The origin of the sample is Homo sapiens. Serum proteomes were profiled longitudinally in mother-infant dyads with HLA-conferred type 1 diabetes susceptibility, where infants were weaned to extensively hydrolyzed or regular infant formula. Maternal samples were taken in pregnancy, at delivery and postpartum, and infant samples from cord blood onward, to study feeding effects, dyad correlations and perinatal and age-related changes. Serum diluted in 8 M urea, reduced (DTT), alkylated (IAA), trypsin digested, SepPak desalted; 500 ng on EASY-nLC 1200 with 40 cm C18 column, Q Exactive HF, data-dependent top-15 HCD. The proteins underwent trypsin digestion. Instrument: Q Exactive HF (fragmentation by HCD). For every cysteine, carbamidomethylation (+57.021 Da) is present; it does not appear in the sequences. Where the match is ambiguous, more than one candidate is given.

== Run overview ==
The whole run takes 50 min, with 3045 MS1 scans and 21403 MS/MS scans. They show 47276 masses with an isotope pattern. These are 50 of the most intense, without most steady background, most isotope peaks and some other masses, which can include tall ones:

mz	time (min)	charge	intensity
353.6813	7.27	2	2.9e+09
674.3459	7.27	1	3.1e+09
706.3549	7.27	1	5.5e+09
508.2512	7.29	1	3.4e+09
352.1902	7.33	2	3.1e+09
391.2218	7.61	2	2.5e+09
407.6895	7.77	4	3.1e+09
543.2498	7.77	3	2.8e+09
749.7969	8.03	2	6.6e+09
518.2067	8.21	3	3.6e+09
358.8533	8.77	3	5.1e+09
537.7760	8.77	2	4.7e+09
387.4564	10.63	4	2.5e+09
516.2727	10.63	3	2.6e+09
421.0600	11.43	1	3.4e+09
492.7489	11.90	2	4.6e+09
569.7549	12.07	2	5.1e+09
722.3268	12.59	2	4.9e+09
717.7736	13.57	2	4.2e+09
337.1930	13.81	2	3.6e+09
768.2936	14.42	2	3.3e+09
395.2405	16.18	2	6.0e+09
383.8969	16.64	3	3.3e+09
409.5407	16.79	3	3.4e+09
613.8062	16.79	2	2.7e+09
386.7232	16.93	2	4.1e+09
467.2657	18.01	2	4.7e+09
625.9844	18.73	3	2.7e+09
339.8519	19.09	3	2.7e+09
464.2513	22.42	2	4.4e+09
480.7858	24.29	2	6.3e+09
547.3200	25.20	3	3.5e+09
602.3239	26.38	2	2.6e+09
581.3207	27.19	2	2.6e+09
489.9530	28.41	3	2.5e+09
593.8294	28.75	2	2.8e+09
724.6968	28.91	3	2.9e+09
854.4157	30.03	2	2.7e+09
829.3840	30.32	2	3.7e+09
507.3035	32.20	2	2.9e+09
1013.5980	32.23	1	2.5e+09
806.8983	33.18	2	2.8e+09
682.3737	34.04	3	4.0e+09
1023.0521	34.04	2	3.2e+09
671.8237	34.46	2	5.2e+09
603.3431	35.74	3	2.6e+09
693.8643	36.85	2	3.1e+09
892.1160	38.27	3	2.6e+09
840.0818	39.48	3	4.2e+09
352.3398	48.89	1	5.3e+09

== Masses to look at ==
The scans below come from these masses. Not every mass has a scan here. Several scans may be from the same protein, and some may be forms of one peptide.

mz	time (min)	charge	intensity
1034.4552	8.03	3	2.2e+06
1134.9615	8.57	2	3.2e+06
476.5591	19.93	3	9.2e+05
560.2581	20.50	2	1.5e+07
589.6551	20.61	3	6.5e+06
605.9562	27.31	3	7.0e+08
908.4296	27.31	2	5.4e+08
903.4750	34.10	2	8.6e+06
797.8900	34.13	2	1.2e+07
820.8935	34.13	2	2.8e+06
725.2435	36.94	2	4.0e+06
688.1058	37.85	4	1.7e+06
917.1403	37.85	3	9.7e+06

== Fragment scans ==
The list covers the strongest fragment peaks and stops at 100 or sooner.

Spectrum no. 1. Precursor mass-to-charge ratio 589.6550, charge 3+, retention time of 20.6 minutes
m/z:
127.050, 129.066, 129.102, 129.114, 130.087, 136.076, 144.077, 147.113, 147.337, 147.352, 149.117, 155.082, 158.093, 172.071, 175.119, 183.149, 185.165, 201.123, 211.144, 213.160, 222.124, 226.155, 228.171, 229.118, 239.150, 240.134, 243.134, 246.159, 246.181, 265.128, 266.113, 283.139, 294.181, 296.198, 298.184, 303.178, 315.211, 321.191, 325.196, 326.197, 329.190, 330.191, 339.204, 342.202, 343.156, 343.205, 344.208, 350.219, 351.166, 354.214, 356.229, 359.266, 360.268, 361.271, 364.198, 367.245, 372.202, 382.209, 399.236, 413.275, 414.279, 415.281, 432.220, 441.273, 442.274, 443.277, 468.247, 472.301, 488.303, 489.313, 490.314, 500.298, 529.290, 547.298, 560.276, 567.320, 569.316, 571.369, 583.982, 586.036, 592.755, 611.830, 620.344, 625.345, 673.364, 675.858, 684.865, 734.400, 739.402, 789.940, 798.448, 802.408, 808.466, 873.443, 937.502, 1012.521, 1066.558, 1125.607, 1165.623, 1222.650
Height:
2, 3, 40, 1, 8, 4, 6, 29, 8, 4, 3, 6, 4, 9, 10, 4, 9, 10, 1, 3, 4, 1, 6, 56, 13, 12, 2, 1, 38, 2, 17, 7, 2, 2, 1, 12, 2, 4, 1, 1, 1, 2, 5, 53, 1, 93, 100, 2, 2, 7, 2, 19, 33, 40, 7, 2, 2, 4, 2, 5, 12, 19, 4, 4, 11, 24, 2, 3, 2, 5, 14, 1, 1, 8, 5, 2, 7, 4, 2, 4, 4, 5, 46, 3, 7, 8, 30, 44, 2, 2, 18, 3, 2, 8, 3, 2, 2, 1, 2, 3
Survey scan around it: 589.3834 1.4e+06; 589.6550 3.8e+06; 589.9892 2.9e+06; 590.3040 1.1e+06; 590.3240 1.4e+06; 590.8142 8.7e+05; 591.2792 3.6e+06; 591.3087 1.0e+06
Likeliest peptide: (carb)-QKVEPLRAELQEGAR, 80%
Fragment ions:
175.119 y1 +R
246.159 y2 +A
303.178 y3 +G
432.220 y4 +E
560.276 y5 +Q
673.364 y6 +L
802.408 y7 +E
873.443 y8 +A
620.344 y11^2 +PLR
684.865 y12^2 +E
734.400 y13^2 +V
798.448 y14^2 +K
172.071 b1 +(carb)-Q
399.236 b3 +KV
158.093 y1-NH3
1012.521 y9-NH3
1125.607 y10-NH3
1222.650 y11-NH3
611.830 y11-NH3^2
675.858 y12-H2O^2
789.940 y14-NH3^2
283.139 b2-NH3
382.209 b3-NH3
144.077 a1
583.982 p-NH3^3
367.245 internal PLR
129.114 Imm-R

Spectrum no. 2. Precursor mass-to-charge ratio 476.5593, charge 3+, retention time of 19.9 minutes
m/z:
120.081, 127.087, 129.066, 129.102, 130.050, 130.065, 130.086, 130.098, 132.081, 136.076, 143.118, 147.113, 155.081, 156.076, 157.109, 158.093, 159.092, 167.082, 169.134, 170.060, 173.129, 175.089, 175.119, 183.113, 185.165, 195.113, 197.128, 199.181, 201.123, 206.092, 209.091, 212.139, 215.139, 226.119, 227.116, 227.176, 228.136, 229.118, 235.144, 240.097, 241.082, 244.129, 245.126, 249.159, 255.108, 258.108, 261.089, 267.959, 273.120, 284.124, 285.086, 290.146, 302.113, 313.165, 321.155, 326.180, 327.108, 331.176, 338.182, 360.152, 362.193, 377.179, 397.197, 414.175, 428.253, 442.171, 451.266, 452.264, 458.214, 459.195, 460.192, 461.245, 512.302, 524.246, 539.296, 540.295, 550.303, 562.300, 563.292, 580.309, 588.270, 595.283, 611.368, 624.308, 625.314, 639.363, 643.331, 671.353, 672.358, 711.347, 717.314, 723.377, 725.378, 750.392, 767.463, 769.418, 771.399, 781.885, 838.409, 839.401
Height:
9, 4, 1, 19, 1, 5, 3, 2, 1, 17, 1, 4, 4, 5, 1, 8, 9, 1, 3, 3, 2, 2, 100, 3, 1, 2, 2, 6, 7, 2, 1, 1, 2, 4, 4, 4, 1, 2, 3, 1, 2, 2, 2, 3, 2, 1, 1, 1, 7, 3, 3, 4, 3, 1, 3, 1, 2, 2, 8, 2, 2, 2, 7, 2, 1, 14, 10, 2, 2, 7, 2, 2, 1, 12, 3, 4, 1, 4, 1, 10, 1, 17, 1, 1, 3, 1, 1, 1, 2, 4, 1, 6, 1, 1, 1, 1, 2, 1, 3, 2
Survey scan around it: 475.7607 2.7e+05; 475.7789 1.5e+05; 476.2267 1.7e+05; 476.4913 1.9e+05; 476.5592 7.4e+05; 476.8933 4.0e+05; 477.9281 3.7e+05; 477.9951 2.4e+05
Likeliest peptide: KW(ox)QEEMELYR, 75%
Fragment ions:
175.119 y1 +R
338.182 y2 +Y
451.266 y3 +L
580.309 y4 +E
711.347 y5 +M
331.176 b2 +KW(ox)
717.314 b5 +QEE
157.109 y1-H2O
158.093 y1-NH3
321.155 y2-NH3
562.300 y4-H2O
313.165 b2-H2O
240.097 internal QE-H2O
258.108 internal QE
261.089 internal EM
136.076 Imm-Y
159.092 Imm-W

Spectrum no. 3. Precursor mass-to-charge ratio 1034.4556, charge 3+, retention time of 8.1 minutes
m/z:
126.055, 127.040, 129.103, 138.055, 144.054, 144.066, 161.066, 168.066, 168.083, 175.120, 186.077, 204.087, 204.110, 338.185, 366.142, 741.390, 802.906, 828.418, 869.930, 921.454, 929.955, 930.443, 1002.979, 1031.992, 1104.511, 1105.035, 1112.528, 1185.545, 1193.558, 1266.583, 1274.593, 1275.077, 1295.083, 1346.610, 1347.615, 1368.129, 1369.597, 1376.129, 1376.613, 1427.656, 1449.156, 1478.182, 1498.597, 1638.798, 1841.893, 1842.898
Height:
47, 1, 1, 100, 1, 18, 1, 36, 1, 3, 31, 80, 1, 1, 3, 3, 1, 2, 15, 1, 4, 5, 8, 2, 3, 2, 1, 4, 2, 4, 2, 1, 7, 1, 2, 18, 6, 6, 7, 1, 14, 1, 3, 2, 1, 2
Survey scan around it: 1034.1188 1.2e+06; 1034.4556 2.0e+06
Likeliest peptide: TKPREEQFN(HexNAc4Hex3Fuc1)STYR via the M+1 peak, 90%
Fragment ions:
175.120 y1 +R
338.185 y2 +Y
741.390 b6
1112.528 b9-H2O
138.055 HexNAc fragment
144.066 HexNAc fragment
168.066 HexNAc-2H2O
186.077 HexNAc-H2O
204.087 HexNAc
366.142 HexHexNAc
828.418 Y0^2
929.955 Y1^2
1002.979 Y1+Fuc^2
1104.511 Y2+Fuc^2
1193.558 Y4^2
1274.593 Y5^2

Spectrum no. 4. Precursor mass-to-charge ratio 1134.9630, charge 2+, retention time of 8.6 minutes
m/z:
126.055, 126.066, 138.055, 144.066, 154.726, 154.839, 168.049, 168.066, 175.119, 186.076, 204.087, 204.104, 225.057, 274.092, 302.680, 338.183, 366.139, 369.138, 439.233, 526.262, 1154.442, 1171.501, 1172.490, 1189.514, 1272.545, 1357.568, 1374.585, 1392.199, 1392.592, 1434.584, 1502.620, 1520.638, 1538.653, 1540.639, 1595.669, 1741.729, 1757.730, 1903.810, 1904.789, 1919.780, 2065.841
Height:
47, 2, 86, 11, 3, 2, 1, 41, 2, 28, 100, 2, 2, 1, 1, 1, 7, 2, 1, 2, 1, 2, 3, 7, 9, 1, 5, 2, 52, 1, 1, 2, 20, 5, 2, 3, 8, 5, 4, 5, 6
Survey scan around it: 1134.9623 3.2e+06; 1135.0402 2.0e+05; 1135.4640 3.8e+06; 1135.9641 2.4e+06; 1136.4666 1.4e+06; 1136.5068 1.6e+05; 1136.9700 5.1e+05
Likeliest peptide: EEQFN(HexNAc3Hex3)STYR, 90%
Fragment ions:
175.119 y1 +R
338.183 y2 +Y
439.233 y3 +T
526.262 y4 +S
369.138 b3-H2O
138.055 HexNAc fragment
144.066 HexNAc fragment
168.066 HexNAc-2H2O
186.076 HexNAc-H2O
204.087 HexNAc
366.139 HexHexNAc
1741.729 Y3
1903.810 Y4
2065.841 Y5

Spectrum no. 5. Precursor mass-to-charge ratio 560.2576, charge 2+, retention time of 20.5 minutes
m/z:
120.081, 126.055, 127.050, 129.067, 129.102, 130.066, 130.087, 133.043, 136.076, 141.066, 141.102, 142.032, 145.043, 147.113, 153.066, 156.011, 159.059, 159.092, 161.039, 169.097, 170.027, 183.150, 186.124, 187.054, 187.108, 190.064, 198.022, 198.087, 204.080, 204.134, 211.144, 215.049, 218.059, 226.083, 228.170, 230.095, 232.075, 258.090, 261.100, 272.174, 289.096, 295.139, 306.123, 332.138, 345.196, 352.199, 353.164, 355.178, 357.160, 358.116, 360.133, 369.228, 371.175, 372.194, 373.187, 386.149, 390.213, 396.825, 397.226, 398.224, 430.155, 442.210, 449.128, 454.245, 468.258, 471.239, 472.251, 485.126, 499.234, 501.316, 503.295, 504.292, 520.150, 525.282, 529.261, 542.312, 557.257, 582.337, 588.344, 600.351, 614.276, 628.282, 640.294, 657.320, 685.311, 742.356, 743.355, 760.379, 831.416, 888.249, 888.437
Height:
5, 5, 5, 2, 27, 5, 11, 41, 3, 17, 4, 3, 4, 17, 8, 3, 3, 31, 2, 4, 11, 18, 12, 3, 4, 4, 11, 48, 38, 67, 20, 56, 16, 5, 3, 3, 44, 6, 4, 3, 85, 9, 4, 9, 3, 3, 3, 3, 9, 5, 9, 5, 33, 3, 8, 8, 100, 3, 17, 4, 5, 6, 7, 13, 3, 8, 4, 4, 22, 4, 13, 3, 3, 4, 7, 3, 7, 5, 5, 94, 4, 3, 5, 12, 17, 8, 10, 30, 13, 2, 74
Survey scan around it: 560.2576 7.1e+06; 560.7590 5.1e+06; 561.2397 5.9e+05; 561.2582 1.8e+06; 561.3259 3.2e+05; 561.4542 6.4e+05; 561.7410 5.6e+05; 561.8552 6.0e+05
Likeliest peptide: ACGACPLWGK, 99%
Fragment ions:
147.113 y1 +K
204.134 y2 +G
390.213 y3 +W
503.295 y4 +L
600.351 y5 +P
760.379 y6 +C
831.416 y7 +A
888.437 y8 +G
232.075 b2 +AC
289.096 b3 +G
360.133 b4 +A
129.102 y1-H2O
130.087 y1-NH3
186.124 y2-H2O
187.108 y2-NH3
373.187 y3-NH3
743.355 y6-NH3
204.080 a2
261.100 a3
332.138 a4
129.067 internal GA
183.150 internal PL-CO
190.064 internal CG-CO
211.144 internal PL
218.059 internal CG
230.095 internal CP-CO
258.090 internal CP
371.175 internal CPL
386.149 internal GACP
397.226 internal PLW
442.210 internal ACPL
449.128 internal CGAC
454.245 internal PLWG
557.257 internal CPLW
133.043 Imm-C(cam)
159.092 Imm-W

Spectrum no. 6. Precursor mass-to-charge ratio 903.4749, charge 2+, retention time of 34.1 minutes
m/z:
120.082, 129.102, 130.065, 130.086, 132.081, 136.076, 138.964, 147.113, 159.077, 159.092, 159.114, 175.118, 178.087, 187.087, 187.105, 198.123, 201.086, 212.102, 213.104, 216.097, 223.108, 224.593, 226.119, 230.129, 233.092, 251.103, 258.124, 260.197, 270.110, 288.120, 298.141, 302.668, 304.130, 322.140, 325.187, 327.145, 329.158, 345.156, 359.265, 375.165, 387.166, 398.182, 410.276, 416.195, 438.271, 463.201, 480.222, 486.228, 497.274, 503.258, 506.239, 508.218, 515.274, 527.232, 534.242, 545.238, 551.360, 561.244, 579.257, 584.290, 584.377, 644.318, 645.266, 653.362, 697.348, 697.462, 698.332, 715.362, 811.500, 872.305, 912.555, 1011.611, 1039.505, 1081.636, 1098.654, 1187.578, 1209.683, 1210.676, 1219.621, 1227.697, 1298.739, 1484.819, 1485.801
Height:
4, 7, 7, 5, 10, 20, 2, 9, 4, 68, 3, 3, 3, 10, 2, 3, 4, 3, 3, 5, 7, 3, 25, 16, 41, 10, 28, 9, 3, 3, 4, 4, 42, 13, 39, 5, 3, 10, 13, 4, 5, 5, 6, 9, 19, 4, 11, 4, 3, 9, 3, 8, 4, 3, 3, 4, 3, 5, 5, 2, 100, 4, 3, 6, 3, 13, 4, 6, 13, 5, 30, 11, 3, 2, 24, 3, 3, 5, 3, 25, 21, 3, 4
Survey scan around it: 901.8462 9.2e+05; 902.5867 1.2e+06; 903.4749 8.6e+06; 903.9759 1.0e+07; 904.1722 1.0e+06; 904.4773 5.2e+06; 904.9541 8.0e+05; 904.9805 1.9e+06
Likeliest peptide: YSAWAESVTNLPQVIK, 99%
Fragment ions:
147.113 y1 +K
260.197 y2 +I
359.265 y3 +V
584.377 y5 +PQ
697.462 y6 +L
811.500 y7 +N
912.555 y8 +T
1098.654 y10 +SV
1227.697 y11 +E
1298.739 y12 +A
1484.819 y13 +W
251.103 b2 +YS
322.140 b3 +A
508.218 b4 +W
579.257 b5 +A
129.102 y1-H2O
130.086 y1-NH3
1081.636 y10-NH3
1209.683 y11-H2O
1210.676 y11-NH3
233.092 b2-H2O
304.130 b3-H2O
561.244 b5-H2O
223.108 a2
480.222 a4
159.077 internal SA
198.123 internal PQ-CO
201.086 internal AE
216.097 internal TN
226.119 internal PQ
230.129 internal AW-CO
258.124 internal AW
270.110 internal AES-H2O
288.120 internal AES
325.187 internal NLP
327.145 internal SAW-H2O
345.156 internal SAW
387.166 internal WAE
416.195 internal SAWA
438.271 internal LPQV
136.076 Imm-Y
159.092 Imm-W

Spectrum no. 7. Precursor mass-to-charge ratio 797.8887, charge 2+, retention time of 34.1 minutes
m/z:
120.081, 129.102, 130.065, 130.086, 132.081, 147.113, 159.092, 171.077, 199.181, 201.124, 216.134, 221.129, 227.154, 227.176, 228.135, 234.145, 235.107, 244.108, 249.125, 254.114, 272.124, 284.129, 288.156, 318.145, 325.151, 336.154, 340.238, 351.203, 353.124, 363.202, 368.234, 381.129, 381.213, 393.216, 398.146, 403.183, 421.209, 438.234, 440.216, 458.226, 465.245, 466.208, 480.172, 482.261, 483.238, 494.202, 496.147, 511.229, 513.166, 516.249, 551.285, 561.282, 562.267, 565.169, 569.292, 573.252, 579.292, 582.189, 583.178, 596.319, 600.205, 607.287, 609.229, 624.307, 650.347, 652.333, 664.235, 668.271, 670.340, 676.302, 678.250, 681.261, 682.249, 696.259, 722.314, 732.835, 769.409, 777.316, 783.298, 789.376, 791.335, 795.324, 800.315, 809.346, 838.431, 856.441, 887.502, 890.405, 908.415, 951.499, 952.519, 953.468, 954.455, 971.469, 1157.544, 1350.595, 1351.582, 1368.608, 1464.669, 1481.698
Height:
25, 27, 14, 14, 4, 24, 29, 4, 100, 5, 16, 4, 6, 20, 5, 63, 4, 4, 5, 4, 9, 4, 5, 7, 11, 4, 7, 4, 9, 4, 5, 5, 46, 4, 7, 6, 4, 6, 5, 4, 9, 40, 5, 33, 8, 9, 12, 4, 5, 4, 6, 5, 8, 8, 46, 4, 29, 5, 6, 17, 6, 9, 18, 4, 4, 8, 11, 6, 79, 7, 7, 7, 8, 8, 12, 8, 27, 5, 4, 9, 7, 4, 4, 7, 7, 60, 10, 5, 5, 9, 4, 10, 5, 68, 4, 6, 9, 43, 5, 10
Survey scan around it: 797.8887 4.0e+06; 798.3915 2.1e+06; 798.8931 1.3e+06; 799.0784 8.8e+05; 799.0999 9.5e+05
Likeliest peptide: LLD(-h2o)NWDSVTSTFSK, 90%
Fragment ions:
147.113 y1 +K
234.145 y2 +S
381.213 y3 +F
482.261 y4 +T
569.292 y5 +S
670.340 y6 +T
769.409 y7 +V
856.441 y8 +S
971.469 y9 +D
1157.544 y10 +W
1368.608 y12 +D(-h2o)N
1481.698 y13 +L
227.176 b2 +LL
438.234 b4 +D(-h2o)N
129.102 y1-H2O
130.086 y1-NH3
216.134 y2-H2O
363.202 y3-H2O
551.285 y5-H2O
652.333 y6-H2O
838.431 y8-H2O
1350.595 y12-H2O
1351.582 y12-NH3
1464.669 y13-NH3
732.835 y13-NH3^2
421.209 b4-NH3
607.287 b5-NH3
722.314 b6-NH3
809.346 b7-NH3
908.415 b8-NH3
199.181 a2
789.376 p-NH3^2
201.124 internal VT
221.129 internal TF-CO
235.107 internal FS
249.125 internal TF
288.156 internal SVT
318.145 internal STF-H2O
325.151 internal LD(-h2o)N
336.154 internal STF
398.146 internal D(-h2o)NW
403.183 internal DSVT
511.229 internal LD(-h2o)NW
120.081 Imm-F
159.092 Imm-W

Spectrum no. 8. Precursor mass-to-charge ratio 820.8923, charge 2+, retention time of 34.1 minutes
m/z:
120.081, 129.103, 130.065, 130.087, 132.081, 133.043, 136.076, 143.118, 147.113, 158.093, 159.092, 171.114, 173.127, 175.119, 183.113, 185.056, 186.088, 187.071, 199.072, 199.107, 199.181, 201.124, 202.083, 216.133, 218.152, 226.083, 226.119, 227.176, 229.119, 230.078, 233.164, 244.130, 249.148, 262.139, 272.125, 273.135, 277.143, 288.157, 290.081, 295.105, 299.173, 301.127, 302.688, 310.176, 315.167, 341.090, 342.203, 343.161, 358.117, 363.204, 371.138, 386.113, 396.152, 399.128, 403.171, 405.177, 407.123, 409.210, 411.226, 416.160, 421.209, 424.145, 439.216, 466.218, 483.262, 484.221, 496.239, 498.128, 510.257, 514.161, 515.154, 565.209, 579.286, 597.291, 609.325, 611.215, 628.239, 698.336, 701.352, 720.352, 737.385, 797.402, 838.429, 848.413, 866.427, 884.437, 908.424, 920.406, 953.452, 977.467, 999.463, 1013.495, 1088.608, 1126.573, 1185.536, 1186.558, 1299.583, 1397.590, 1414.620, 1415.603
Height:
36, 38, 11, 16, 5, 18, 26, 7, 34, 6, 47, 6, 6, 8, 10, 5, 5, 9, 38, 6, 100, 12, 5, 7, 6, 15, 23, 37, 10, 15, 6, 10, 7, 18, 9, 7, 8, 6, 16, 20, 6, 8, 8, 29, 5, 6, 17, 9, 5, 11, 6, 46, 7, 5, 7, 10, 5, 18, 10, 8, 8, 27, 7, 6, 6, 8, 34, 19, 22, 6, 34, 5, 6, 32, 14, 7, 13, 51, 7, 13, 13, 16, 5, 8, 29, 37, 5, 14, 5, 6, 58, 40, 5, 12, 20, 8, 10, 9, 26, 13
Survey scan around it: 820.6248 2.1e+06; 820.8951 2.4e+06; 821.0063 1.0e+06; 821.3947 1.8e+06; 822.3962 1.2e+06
Compared with scan 7, the neutral mass is about 46.01 Da heavier. The peaks in common include that scan's b2 and y1. Moved by the same mass: scan 7's y12 to 1414.620.
Likeliest peptide: LLDNWDSVTSTFS(fo)K, 90%
Fragment ions:
147.113 y1 +K
262.139 y2 +S(fo)
409.210 y3 +F
510.257 y4 +T
597.291 y5 +S
698.336 y6 +T
797.402 y7 +V
884.437 y8 +S
999.463 y9 +D
1185.536 y10 +W
1299.583 y11 +N
1414.620 y12 +D
227.176 b2 +LL
342.203 b3 +D
129.103 y1-H2O
130.087 y1-NH3
244.130 y2-H2O
579.286 y5-H2O
866.427 y8-H2O
1397.590 y12-NH3
439.216 b4-NH3
199.181 a2
173.127 internal VT-CO
183.113 internal VT-H2O
201.124 internal VT
202.083 internal DN-CO
229.119 internal LD
230.078 internal DN
273.135 internal NW-CO
288.157 internal SVT
301.127 internal NW
343.161 internal LDN
416.160 internal DNW
120.081 Imm-F
159.092 Imm-W

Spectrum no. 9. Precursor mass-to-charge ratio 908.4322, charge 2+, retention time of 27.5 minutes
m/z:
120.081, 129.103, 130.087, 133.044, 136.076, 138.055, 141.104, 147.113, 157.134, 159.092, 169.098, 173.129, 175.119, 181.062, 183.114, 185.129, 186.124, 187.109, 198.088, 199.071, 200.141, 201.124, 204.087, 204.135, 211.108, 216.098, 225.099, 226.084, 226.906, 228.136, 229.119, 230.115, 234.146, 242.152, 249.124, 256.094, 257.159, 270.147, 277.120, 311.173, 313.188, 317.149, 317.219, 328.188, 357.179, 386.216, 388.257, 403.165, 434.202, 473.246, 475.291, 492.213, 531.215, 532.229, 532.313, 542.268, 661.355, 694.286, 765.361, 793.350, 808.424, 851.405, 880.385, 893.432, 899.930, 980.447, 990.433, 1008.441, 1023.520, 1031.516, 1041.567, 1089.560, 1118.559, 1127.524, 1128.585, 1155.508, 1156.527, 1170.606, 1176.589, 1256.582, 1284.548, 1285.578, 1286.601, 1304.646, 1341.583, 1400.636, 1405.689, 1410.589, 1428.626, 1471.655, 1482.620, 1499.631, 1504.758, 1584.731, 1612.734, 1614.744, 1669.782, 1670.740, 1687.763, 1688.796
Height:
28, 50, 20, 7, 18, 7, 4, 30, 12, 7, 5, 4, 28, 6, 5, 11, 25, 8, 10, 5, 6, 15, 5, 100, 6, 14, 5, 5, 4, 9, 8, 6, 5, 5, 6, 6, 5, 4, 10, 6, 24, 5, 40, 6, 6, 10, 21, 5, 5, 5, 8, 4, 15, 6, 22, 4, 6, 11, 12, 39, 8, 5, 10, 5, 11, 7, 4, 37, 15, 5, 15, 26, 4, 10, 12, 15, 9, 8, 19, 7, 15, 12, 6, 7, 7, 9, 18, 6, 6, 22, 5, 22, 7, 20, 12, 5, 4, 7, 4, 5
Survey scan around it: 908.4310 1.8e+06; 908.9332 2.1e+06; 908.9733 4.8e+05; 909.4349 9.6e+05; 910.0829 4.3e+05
Likeliest peptide: DSGRDYVSQFEGSALGK, 99%
Fragment ions:
147.113 y1 +K
204.135 y2 +G
317.219 y3 +L
388.257 y4 +A
475.291 y5 +S
532.313 y6 +G
661.355 y7 +E
808.424 y8 +F
1023.520 y10 +SQ
531.215 b5
694.286 b6 +Y
793.350 b7 +V
880.385 b8 +S
1008.441 b9 +Q
1155.508 b10 +F
1284.548 b11 +E
1341.583 b12 +G
1428.626 b13 +S
1499.631 b14 +A
1612.734 b15 +L
1669.782 b16 +G
129.103 y1-H2O
130.087 y1-NH3
186.124 y2-H2O
187.109 y2-NH3
990.433 b9-H2O
1410.589 b13-H2O
1482.620 b14-NH3
765.361 a7
980.447 a9
1127.524 a10
1471.655 a14
1584.731 a15
899.930 p-NH3^2
157.134 internal AL-CO
185.129 internal AL
198.088 internal SQ-H2O
216.098 internal SQ
242.152 internal ALG
249.124 internal FE-CO
277.120 internal FE
492.213 internal SQFE
120.081 Imm-F
136.076 Imm-Y

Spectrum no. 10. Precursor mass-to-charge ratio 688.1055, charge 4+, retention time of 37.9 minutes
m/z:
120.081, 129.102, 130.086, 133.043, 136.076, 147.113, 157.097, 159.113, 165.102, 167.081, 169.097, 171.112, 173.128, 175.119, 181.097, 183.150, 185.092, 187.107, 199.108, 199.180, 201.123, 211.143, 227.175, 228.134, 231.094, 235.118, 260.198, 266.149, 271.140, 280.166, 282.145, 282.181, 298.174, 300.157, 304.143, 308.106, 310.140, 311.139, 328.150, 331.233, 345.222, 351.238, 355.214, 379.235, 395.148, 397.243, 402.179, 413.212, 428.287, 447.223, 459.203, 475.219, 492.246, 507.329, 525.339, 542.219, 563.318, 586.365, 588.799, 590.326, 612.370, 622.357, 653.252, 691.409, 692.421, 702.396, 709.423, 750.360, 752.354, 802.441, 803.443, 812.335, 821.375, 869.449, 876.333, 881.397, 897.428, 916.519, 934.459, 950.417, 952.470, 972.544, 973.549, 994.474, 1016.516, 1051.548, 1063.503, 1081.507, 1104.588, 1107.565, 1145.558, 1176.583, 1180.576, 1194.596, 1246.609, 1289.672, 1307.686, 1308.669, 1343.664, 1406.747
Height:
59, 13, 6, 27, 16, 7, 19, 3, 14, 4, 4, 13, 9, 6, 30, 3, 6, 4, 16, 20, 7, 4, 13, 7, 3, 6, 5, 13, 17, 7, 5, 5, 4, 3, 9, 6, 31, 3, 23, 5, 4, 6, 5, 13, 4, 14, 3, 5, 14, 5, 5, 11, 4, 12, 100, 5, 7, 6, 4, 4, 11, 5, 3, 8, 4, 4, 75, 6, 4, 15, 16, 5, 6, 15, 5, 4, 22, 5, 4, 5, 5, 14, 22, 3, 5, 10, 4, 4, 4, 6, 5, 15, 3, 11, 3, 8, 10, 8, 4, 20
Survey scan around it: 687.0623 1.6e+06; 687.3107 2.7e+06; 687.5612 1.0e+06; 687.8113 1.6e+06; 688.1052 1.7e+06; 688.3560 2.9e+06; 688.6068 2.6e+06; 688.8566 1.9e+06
Likeliest peptide: LLEPHCFPLSLVPTEFCPSPPALK, 99%
Fragment ions:
147.113 y1 +K
260.198 y2 +L
331.233 y3 +A
428.287 y4 +P
525.339 y5 +P
612.370 y6 +S
709.423 y7 +P
355.214 y7^2
869.449 y8 +C
1016.516 y9 +F
1145.558 y10 +E
1246.609 y11 +T
1343.664 y12 +P
227.175 b2 +LL
590.326 b5 +EPH
750.360 b6 +C
897.428 b7 +F
994.474 b8 +P
1107.565 b9 +L
1194.596 b10 +S
1307.686 b11 +L
1406.747 b12 +V
129.102 y1-H2O
130.086 y1-NH3
298.174 y6-NH3^2
691.409 y7-H2O
1176.583 b10-H2O
588.799 b10-H2O^2
1289.672 b11-H2O
199.180 a2
157.097 internal PS-CO
167.081 internal PS-H2O
169.097 internal PA
171.112 internal PT-CO
173.128 internal LS-CO
181.097 internal PT-H2O
183.150 internal PL-CO
185.092 internal PS
199.108 internal PT
201.123 internal LS
211.143 internal PL
235.118 internal PH
266.149 internal PPA
282.145 internal PSP
282.181 internal PAL
308.106 internal CF
310.140 internal PTE-H2O
328.150 internal PTE
379.235 internal PPAL
395.148 internal PHC
397.243 internal SLVP
475.219 internal PTEF
542.219 internal PHCF
563.318 internal PSPPAL
752.354 internal PHCFPL
120.081 Imm-F
133.043 Imm-C(cam)

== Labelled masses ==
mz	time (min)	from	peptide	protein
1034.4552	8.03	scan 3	TKPREEQFN(HexNAc4Hex3Fuc1)STYR via the M+1 peak	IGHG4
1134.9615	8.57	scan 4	EEQFN(HexNAc3Hex3)STYR	IGHG4
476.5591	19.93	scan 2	KW(ox)QEEMELYR (uncertain)	APOA1, if the peptide is right
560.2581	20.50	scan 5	ACGACPLWGK	C7
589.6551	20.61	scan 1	(carb)-QKVEPLRAELQEGAR (uncertain)	APOA1, if the peptide is right
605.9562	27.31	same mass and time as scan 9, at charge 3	DSGRDYVSQFEGSALGK	APOA1
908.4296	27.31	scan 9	DSGRDYVSQFEGSALGK	APOA1
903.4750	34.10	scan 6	YSAWAESVTNLPQVIK	C7
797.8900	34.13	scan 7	LLD(-h2o)NWDSVTSTFSK	APOA1
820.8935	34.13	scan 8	LLDNWDSVTSTFS(fo)K	APOA1
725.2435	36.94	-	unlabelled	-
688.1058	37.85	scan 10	LLEPHCFPLSLVPTEFCPSPPALK	C7
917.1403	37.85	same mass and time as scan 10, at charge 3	LLEPHCFPLSLVPTEFCPSPPALK	C7

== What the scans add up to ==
- Scans 3 and 4: 2 peptides of Immunoglobulin heavy constant gamma 4 (IGHG4, P01861). These scans cover residues 169-181 of its 396 residues.
- Scans 5, 6 and 10: 3 peptides of Complement component C7 (C7, P10643). These scans cover residues 403-418, 555-578 and 772-781 of its 843 residues.
- Scans 7, 8 and 9: 2 peptides of Apolipoprotein A-I (APOA1, P02647). These scans cover residues 48-64 and 70-83 of its 267 residues. Scans 1 and 2 may belong here too.